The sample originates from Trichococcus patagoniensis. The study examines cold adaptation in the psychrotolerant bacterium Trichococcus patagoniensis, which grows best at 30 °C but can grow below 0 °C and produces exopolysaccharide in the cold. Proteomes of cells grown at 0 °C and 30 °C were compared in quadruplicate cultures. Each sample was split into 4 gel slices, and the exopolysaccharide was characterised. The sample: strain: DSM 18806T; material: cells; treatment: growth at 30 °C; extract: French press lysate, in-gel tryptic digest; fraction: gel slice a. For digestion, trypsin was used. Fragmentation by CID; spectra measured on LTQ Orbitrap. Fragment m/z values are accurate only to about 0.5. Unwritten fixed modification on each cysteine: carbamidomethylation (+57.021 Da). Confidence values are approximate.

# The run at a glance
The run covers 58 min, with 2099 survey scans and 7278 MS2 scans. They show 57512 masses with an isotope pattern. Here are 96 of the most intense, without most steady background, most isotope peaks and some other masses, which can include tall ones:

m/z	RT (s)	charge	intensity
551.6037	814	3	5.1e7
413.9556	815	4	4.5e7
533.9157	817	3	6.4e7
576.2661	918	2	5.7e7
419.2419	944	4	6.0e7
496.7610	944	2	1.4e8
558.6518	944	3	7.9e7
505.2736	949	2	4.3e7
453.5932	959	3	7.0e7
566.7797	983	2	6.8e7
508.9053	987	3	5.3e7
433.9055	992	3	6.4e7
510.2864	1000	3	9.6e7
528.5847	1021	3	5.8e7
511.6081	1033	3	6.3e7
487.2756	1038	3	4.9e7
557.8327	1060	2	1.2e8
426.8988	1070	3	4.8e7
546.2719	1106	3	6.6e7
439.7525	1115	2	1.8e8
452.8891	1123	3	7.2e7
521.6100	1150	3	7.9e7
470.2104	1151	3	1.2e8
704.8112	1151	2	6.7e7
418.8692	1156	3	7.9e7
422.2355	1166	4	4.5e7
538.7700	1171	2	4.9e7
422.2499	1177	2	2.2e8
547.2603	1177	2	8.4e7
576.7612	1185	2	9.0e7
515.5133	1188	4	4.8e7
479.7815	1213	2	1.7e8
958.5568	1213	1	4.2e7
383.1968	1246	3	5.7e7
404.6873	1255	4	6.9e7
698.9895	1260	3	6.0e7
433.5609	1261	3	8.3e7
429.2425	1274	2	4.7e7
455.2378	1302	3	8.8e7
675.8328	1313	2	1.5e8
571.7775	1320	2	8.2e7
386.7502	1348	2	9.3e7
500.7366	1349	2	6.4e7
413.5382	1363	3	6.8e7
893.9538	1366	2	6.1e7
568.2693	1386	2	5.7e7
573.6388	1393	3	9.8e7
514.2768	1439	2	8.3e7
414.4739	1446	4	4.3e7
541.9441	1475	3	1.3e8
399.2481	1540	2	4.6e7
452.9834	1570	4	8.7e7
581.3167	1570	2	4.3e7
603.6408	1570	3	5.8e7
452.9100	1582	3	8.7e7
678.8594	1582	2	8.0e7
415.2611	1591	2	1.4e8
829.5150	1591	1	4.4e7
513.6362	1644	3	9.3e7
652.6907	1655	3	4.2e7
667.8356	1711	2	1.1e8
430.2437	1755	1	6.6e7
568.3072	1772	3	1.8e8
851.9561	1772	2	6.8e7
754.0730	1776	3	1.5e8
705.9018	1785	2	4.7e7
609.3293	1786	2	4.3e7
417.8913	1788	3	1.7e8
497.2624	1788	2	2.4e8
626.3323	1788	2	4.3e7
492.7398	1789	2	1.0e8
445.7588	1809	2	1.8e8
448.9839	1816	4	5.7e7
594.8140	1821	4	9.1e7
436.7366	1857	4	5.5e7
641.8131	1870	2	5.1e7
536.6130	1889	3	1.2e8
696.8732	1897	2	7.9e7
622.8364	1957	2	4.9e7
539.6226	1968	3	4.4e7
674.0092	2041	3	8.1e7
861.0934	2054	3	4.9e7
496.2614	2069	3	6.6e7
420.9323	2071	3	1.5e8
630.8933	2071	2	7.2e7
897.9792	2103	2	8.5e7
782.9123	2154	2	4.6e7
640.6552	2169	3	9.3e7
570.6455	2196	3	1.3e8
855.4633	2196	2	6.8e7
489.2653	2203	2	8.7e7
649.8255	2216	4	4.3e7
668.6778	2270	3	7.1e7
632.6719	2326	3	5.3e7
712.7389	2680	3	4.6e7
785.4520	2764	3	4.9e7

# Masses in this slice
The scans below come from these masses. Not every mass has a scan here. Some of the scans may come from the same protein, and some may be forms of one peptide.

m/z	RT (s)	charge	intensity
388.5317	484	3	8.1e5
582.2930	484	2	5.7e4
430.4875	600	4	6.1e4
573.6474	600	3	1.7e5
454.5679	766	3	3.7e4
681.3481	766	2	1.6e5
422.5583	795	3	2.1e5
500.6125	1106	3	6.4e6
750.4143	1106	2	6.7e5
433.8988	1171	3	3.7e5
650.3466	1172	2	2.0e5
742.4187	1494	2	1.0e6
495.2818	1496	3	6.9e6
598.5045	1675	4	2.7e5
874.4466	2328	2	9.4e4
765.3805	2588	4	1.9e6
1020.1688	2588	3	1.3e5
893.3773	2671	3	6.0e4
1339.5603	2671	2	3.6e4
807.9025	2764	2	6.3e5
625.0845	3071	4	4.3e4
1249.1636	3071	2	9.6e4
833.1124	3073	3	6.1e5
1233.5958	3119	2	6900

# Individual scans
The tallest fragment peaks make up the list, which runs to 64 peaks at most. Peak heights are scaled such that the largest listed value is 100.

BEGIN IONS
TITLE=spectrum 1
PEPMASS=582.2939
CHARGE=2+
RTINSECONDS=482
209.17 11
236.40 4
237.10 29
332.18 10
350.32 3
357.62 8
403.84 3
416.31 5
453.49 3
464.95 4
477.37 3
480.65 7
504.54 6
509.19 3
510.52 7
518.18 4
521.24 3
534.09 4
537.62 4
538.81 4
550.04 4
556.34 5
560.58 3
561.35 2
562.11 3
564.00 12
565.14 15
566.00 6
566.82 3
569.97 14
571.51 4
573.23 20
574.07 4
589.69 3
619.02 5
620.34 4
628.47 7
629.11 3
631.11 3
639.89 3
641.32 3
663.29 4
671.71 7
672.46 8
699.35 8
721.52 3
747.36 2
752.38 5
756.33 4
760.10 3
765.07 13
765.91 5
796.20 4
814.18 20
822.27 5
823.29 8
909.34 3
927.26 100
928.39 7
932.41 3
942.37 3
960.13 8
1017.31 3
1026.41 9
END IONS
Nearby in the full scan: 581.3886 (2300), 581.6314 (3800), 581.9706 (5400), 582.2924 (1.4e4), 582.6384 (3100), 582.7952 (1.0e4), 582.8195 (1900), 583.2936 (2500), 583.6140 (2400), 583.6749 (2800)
Ions assigned:
* 699.35 = y7
* 814.18 = y8
* 927.26 = y9
* 1026.41 = y10
* 237.10 = b2
* 960.13 = b9
* 1017.31 = b10
* 796.20 = y8-H2O
* 909.34 = y9-H2O
* 332.18 = b3-H2O
* 518.18 = b5-H2O
* 942.37 = b9-H2O
* 209.17 = a2
* 573.23 = precursor-H2O++
* 928.39 = y9 isotope
Best match: HVIDASHAEGK
Confidence: almost certain, 99%
From: Phosphoenolpyruvate-protein phosphotransferase (C8U37_10192, A0A2T5IR09)

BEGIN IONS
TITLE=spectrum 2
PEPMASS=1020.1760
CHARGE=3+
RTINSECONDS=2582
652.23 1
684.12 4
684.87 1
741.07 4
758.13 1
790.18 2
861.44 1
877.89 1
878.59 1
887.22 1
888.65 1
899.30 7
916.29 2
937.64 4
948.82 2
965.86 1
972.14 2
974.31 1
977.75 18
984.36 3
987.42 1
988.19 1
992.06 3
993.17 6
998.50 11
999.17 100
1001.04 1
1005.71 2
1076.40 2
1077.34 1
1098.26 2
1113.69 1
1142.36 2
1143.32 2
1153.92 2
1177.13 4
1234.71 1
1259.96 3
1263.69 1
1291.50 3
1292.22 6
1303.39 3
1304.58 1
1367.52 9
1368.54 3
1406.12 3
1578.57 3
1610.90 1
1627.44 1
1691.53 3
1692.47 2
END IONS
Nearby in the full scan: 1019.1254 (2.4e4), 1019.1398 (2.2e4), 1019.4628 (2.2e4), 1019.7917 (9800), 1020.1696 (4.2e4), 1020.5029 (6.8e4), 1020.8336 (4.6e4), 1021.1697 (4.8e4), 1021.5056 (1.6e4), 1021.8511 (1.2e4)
Ions assigned:
* 1142.36 = y9
* 1367.52 = y11
* 684.12 = y11++
* 992.06 = y16++
* 1177.13 = y19++
* 1291.50 = y22++
* 899.30 = y23+++
* 1406.12 = y24++
* 937.64 = y24+++
* 1076.40 = b10
* 1578.57 = b14
* 1077.34 = b10 isotope
* 1143.32 = y9 isotope
* 1368.54 = y11 isotope
Best match: TM[Oxidation]DIGGDKELPYLELPKEM[Oxidation]NPFLGYR
Confidence: highly likely, 90%
From: Phosphoenolpyruvate-protein phosphotransferase (C8U37_10192, A0A2T5IR09)

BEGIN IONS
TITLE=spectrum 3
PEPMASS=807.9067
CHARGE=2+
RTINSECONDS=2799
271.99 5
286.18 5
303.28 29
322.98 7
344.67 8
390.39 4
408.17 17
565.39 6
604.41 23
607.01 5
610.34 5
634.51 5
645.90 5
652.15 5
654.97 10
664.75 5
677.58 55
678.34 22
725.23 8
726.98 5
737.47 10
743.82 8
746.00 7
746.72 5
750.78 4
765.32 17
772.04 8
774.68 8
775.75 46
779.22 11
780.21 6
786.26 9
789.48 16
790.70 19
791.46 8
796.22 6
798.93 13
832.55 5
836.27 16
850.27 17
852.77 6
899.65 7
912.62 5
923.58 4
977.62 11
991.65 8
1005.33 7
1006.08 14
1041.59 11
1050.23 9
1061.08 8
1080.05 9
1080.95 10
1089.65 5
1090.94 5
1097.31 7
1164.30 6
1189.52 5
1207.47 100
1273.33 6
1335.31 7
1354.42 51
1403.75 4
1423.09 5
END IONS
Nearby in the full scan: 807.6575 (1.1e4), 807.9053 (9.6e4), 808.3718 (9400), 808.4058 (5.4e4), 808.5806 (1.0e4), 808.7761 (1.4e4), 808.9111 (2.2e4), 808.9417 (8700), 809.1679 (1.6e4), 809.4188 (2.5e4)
Ions assigned:
* 779.22 = y6
* 850.27 = y7
* 1207.47 = y10
* 604.41 = y10++
* 1354.42 = y11
* 677.58 = y11++
* 408.17 = b3
* 652.15 = b5
* 765.32 = b6
* 836.27 = b7
* 1050.23 = b9
* 1164.30 = b10
* 1189.52 = y10-H2O
* 798.93 = precursor-H2O++
* 780.21 = y6 isotope
Best match: IM[Oxidation]FPM[Oxidation]IATLNEFR
Confidence: almost certain, 99%
From: Phosphoenolpyruvate-protein phosphotransferase (C8U37_10192, A0A2T5IR09)

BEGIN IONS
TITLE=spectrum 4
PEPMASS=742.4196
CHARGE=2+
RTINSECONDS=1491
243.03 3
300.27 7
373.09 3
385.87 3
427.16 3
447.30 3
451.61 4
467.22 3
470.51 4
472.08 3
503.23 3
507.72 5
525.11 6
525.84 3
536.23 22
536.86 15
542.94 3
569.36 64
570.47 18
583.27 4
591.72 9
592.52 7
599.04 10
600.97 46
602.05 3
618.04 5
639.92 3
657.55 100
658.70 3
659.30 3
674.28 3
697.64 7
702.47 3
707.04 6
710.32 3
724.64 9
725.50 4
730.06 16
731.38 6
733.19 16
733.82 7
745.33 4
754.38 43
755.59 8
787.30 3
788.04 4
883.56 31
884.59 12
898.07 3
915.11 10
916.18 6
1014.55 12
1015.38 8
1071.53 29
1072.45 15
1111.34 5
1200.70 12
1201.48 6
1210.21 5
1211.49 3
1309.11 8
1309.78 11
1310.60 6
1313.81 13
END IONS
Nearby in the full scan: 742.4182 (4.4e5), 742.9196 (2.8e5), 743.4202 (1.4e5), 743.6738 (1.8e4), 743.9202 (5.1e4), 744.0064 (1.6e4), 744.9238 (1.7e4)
Ions assigned:
* 373.09 = y3
* 569.36 = y5
* 697.64 = y6
* 754.38 = y7
* 883.56 = y8
* 1014.55 = y9
* 507.72 = y9++
* 1071.53 = y10
* 536.23 = y10++
* 1200.70 = y11
* 600.97 = y11++
* 1313.81 = y12
* 657.55 = y12++
* 707.04 = y13++
* 787.30 = b8
* 1309.78 = b13
* 591.72 = y11-H2O++
* 583.27 = b6-H2O
* 733.19 = precursor-H2O++
* 570.47 = y5 isotope
* 884.59 = y8 isotope
* 1015.38 = y9 isotope
* 1072.45 = y10 isotope
* 1310.60 = b13 isotope
Best match: AVLEGMEGKPVVVR
Confidence: almost certain, 99%
From: Phosphoenolpyruvate-protein phosphotransferase (C8U37_10192, A0A2T5IR09)

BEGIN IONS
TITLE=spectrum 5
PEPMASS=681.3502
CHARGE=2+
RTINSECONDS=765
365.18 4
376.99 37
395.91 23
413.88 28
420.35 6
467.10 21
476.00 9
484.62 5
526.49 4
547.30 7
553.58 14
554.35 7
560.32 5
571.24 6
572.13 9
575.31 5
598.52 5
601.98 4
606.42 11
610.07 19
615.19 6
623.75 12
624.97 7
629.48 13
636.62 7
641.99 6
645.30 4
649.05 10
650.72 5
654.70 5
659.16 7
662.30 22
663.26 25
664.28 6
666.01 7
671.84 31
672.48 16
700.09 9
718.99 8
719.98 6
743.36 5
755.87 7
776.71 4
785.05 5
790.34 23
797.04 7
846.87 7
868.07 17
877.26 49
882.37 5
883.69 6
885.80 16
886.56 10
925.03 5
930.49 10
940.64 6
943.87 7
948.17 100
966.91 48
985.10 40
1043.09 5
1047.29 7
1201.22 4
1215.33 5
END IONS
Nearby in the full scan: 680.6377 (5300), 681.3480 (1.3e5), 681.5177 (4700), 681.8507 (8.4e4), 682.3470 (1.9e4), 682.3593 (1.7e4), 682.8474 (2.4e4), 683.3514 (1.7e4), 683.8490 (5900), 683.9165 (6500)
Ions assigned:
* 376.99 = y3
* 476.00 = y4
* 547.30 = y5
* 662.30 = y6
* 790.34 = y7
* 877.26 = y8
* 948.17 = y9
* 1047.29 = y10
* 610.07 = y12++
* 413.88 = b5
* 572.13 = b7
* 700.09 = b8
* 985.10 = b11
* 1215.33 = b13
* 467.10 = b6-H2O
* 868.07 = b10-H2O
* 395.91 = b5-H2O or y7++
* 671.84 = precursor-H2O++
Best match: AAATVASQDAVTEK
Confidence: almost certain, 99%
From: ATP-binding cassette subfamily F protein uup (C8U37_1084, A0A2T5IKT8)

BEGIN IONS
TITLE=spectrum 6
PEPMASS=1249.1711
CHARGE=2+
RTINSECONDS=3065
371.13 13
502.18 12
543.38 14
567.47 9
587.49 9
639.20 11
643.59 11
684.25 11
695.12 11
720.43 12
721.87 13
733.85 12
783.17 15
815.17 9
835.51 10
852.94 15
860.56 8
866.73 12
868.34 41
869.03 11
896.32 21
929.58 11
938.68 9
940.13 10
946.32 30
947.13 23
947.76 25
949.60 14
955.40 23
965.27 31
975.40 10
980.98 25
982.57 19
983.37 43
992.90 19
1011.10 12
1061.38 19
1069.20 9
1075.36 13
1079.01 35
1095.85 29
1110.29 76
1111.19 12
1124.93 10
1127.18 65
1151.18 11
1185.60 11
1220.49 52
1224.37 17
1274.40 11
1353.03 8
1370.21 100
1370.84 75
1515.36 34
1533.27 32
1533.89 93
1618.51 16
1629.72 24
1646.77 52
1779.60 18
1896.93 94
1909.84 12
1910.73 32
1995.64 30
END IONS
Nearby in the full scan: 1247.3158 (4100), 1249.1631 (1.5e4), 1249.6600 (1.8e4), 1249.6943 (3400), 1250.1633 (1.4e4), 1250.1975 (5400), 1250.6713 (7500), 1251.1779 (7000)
Ions assigned:
* 587.49 = y5
* 868.34 = y8
* 982.57 = y9
* 1370.84 = y12
* 1533.89 = y13
* 1646.77 = y14
* 1896.93 = y16
* 1995.64 = y17
* 502.18 = b4
* 1127.18 = b9
* 1515.36 = b12
* 1910.73 = b16
* 946.32 = b8-H2O
* 1110.29 = b9-NH3
* 1779.60 = b15-H2O
* 1629.72 = b13 or y14-NH3
* 1111.19 = b9-NH3 isotope
Best match: MNQQVSYLYQPYNPAILTLIK
Confidence: highly likely, 90%
From: Phosphoenolpyruvate-protein phosphotransferase (C8U37_10192, A0A2T5IR09)

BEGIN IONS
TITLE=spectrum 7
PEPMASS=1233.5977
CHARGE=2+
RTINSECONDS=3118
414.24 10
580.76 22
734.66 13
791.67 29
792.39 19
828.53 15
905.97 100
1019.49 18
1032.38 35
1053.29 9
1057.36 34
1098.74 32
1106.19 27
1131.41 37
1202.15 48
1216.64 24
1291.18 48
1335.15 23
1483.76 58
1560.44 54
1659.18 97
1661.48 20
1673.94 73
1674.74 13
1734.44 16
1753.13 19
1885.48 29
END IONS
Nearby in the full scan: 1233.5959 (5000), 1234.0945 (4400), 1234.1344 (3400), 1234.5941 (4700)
Ions assigned:
* 792.39 = y6
* 905.97 = y7
* 1019.49 = y8
* 1106.19 = y9
* 1335.15 = y11
* 1032.38 = b9
* 1131.41 = b10
* 1560.44 = b14
Best match: AYEEALELLVNDSLNPDYQNR
Confidence: highly likely, 90%
From: ATP-binding cassette subfamily F protein uup (C8U37_1084, A0A2T5IKT8)

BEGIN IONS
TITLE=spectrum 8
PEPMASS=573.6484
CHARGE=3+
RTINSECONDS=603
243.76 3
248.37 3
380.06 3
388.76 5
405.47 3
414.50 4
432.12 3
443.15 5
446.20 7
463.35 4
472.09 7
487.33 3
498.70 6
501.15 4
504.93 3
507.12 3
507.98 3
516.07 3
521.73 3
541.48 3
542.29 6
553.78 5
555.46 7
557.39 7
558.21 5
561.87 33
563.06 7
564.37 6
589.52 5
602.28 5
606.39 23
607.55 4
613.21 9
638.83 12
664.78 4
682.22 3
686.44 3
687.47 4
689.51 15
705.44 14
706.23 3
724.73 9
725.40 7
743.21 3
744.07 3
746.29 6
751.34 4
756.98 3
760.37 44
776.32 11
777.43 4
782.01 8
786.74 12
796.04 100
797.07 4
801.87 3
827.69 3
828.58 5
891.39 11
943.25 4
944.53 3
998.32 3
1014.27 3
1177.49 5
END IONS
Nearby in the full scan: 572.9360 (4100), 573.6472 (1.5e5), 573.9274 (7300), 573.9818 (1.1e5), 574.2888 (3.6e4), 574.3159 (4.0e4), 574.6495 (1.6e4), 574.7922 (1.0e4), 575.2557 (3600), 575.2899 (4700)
Ions assigned:
* 606.39 = y5
* 705.44 = y6
* 776.32 = y7
* 891.39 = y8
* 446.20 = y8++
* 553.78 = y10++
* 1177.49 = y11
* 638.83 = y12++
* 689.51 = y13++
* 724.73 = y14++
* 760.37 = y15++
* 796.04 = y16++
* 443.15 = b5
* 542.29 = b6
* 613.21 = b7
* 557.39 = b12++
* 786.74 = b16++ or y16-H2O++
* 607.55 = y5 isotope
* 777.43 = y7 isotope
Best match: KAAATVASQDAVTEKTK
Confidence: almost certain, 99%
From: ATP-binding cassette subfamily F protein uup (C8U37_1084, A0A2T5IKT8)

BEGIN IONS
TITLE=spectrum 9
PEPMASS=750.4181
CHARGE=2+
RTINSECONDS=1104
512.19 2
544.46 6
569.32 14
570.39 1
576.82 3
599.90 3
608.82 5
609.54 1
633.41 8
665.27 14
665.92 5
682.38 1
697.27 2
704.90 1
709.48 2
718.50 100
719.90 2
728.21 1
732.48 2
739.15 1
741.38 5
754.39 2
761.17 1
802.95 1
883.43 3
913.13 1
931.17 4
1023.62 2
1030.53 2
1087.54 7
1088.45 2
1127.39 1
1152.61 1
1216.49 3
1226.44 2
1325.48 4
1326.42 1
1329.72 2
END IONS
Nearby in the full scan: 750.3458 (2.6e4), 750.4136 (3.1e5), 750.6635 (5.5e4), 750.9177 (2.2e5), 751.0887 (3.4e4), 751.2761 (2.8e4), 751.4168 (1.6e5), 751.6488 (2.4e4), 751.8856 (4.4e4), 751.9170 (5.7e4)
Compared with scan 4, the neutral mass is about 16.00 Da heavier. The peaks in common include scan 4's y5 and y8. Moved by the same mass, divided by the ion's charge: scan 4's b13 to 1325.48, y9 to 1030.53, y10 to 1087.54, y10++ to 544.46, y11 to 1216.49.
Ions assigned:
* 569.32 = y5
* 883.43 = y8
* 1030.53 = y9
* 1087.54 = y10
* 544.46 = y10++
* 1216.49 = y11
* 608.82 = y11++
* 665.27 = y12++
* 931.17 = b9
* 1325.48 = b13
* 599.90 = y11-H2O++
* 741.38 = precursor-H2O++
* 570.39 = y5 isotope
* 1088.45 = y10 isotope
* 1326.42 = b13 isotope
Best match: AVLEGM[Oxidation]EGKPVVVR
Confidence: almost certain, 99%
From: Phosphoenolpyruvate-protein phosphotransferase (C8U37_10192, A0A2T5IR09)

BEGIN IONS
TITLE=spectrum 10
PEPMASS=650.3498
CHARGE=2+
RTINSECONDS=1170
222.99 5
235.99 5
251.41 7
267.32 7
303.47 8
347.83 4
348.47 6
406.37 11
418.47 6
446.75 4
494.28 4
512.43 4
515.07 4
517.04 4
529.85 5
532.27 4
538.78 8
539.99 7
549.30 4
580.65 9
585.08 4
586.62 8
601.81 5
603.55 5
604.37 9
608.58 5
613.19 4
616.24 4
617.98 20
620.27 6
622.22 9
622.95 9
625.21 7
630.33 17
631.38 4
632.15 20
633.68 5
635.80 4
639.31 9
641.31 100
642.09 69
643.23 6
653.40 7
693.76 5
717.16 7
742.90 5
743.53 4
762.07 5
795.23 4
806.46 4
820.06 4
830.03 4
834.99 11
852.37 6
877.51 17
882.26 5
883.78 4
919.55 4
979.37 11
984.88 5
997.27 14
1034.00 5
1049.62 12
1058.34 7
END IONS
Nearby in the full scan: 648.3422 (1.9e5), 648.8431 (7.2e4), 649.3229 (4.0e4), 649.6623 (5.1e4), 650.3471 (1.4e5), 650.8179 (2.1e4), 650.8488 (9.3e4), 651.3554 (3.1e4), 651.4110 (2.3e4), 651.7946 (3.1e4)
Ions assigned:
* 630.33 = y5
* 1058.34 = y9
* 586.62 = y10++
* 882.26 = b8
* 997.27 = b9
* 613.19 = y5-NH3
* 653.40 = b6-NH3
* 979.37 = b9-H2O
* 641.31 = precursor-H2O++
* 631.38 = y5 isotope
Best match: QLSEVLPDDKR
Confidence: highly likely, 95%
From: ATP-binding cassette subfamily F protein uup (C8U37_1084, A0A2T5IKT8)

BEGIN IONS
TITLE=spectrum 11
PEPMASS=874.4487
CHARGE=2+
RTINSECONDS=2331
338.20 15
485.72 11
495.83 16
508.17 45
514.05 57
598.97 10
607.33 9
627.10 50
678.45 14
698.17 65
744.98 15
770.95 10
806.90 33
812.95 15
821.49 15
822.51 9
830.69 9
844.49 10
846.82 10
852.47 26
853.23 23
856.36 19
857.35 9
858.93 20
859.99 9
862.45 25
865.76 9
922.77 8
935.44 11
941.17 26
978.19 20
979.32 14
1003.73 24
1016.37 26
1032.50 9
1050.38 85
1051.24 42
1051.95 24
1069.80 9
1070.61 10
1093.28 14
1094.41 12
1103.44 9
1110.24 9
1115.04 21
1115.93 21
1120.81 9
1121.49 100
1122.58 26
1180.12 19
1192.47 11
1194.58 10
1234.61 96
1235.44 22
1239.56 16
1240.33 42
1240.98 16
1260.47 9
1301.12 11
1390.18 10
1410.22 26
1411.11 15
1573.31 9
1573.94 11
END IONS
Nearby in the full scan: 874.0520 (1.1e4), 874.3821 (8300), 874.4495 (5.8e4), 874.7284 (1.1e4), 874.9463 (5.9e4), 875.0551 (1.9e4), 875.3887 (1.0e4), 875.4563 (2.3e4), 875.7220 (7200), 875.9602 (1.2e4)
Ions assigned:
* 338.20 = y2
* 508.17 = y4
* 607.33 = y5
* 678.45 = y6
* 935.44 = y9
* 1050.38 = y10
* 1121.49 = y11
* 1234.61 = y12
* 514.05 = b5
* 627.10 = b6
* 698.17 = b7
* 941.17 = b10
* 1240.33 = b13
* 1103.44 = y11-H2O
* 1051.24 = y10 isotope
* 1122.58 = y11 isotope
* 1235.44 = y12 isotope
Best match: DLEGVIAN[Deamidated]GAEAVGLYR
Confidence: almost certain, 99%
From: Phosphoenolpyruvate-protein phosphotransferase (C8U37_10192, A0A2T5IR09)

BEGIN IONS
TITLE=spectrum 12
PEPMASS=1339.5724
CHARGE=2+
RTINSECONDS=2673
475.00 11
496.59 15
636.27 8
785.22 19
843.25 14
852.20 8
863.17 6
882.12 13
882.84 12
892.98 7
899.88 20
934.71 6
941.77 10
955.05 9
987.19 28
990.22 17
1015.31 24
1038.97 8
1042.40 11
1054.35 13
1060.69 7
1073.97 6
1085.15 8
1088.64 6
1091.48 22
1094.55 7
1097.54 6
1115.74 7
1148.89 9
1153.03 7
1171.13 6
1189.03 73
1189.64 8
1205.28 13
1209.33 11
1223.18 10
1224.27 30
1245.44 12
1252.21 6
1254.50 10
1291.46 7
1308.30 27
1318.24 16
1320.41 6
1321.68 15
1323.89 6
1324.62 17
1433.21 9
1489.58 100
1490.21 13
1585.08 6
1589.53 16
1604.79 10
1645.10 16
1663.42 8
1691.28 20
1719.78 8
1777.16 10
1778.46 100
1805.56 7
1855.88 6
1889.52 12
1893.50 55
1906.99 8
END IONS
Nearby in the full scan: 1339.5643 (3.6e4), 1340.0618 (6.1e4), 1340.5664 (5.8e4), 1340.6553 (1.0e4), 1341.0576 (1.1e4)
Ions assigned:
* 1015.31 = y8
* 1245.44 = y10
* 1489.58 = y12
* 1691.28 = y14
* 1893.50 = y16
* 1094.55 = y18++
* 1224.27 = y20++
* 785.22 = b6
* 987.19 = b8
* 1189.03 = b10
* 1433.21 = b12
* 1663.42 = b14
* 636.27 = b5-H2O
* 1171.13 = b10-H2O
* 1318.24 = b11-H2O
* 1889.52 = b16-H2O
* 1308.30 = a11
* 882.12 = b7-H2O or y7-H2O
* 1778.46 = y15 or b15
Best match: TEFLYMDSSDFPTEDEQFDAYK
Confidence: highly likely, 90%
From: Phosphoenolpyruvate-protein phosphotransferase (C8U37_10192, A0A2T5IR09)

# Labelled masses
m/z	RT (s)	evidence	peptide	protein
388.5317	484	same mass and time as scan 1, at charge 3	HVIDASHAEGK	Phosphoenolpyruvate-protein phosphotransferase (A0A2T5IR09)
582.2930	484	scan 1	HVIDASHAEGK	Phosphoenolpyruvate-protein phosphotransferase (A0A2T5IR09)
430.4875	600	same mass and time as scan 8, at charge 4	KAAATVASQDAVTEKTK	ATP-binding cassette subfamily F protein uup (A0A2T5IKT8)
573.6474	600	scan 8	KAAATVASQDAVTEKTK	ATP-binding cassette subfamily F protein uup (A0A2T5IKT8)
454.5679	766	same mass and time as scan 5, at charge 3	AAATVASQDAVTEK	ATP-binding cassette subfamily F protein uup (A0A2T5IKT8)
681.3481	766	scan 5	AAATVASQDAVTEK	ATP-binding cassette subfamily F protein uup (A0A2T5IKT8)
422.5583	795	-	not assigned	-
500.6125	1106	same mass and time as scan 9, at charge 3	AVLEGM[Oxidation]EGKPVVVR	Phosphoenolpyruvate-protein phosphotransferase (A0A2T5IR09)
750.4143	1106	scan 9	AVLEGM[Oxidation]EGKPVVVR	Phosphoenolpyruvate-protein phosphotransferase (A0A2T5IR09)
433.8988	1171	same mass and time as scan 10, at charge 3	QLSEVLPDDKR	ATP-binding cassette subfamily F protein uup (A0A2T5IKT8)
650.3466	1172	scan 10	QLSEVLPDDKR	ATP-binding cassette subfamily F protein uup (A0A2T5IKT8)
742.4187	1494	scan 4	AVLEGMEGKPVVVR	Phosphoenolpyruvate-protein phosphotransferase (A0A2T5IR09)
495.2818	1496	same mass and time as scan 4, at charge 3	AVLEGMEGKPVVVR	Phosphoenolpyruvate-protein phosphotransferase (A0A2T5IR09)
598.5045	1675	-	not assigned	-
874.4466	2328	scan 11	DLEGVIAN[Deamidated]GAEAVGLYR	Phosphoenolpyruvate-protein phosphotransferase (A0A2T5IR09)
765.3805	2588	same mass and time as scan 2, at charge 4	TM[Oxidation]DIGGDKELPYLELPKEM[Oxidation]NPFLGYR	Phosphoenolpyruvate-protein phosphotransferase (A0A2T5IR09)
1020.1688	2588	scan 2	TM[Oxidation]DIGGDKELPYLELPKEM[Oxidation]NPFLGYR	Phosphoenolpyruvate-protein phosphotransferase (A0A2T5IR09)
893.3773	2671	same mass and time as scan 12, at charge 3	TEFLYMDSSDFPTEDEQFDAYK	Phosphoenolpyruvate-protein phosphotransferase (A0A2T5IR09)
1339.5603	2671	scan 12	TEFLYMDSSDFPTEDEQFDAYK	Phosphoenolpyruvate-protein phosphotransferase (A0A2T5IR09)
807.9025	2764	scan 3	IM[Oxidation]FPM[Oxidation]IATLNEFR	Phosphoenolpyruvate-protein phosphotransferase (A0A2T5IR09)
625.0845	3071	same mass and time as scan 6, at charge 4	MNQQVSYLYQPYNPAILTLIK	Phosphoenolpyruvate-protein phosphotransferase (A0A2T5IR09)
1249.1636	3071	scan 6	MNQQVSYLYQPYNPAILTLIK	Phosphoenolpyruvate-protein phosphotransferase (A0A2T5IR09)
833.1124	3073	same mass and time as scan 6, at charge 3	MNQQVSYLYQPYNPAILTLIK	Phosphoenolpyruvate-protein phosphotransferase (A0A2T5IR09)
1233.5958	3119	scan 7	AYEEALELLVNDSLNPDYQNR	ATP-binding cassette subfamily F protein uup (A0A2T5IKT8)

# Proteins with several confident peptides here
- Scans 1, 2, 3, 4, 6, 9, 11 and 12: 7 peptides of Phosphoenolpyruvate-protein phosphotransferase (C8U37_10192, A0A2T5IR09). These scans cover residues 282-360, 390-402 and 468-499 of its 577 residues.
- Scans 5, 7, 8 and 10: 4 peptides of ATP-binding cassette subfamily F protein uup (C8U37_1084, A0A2T5IKT8). These scans cover residues 100-120, 389-399 and 545-561 of its 631 residues.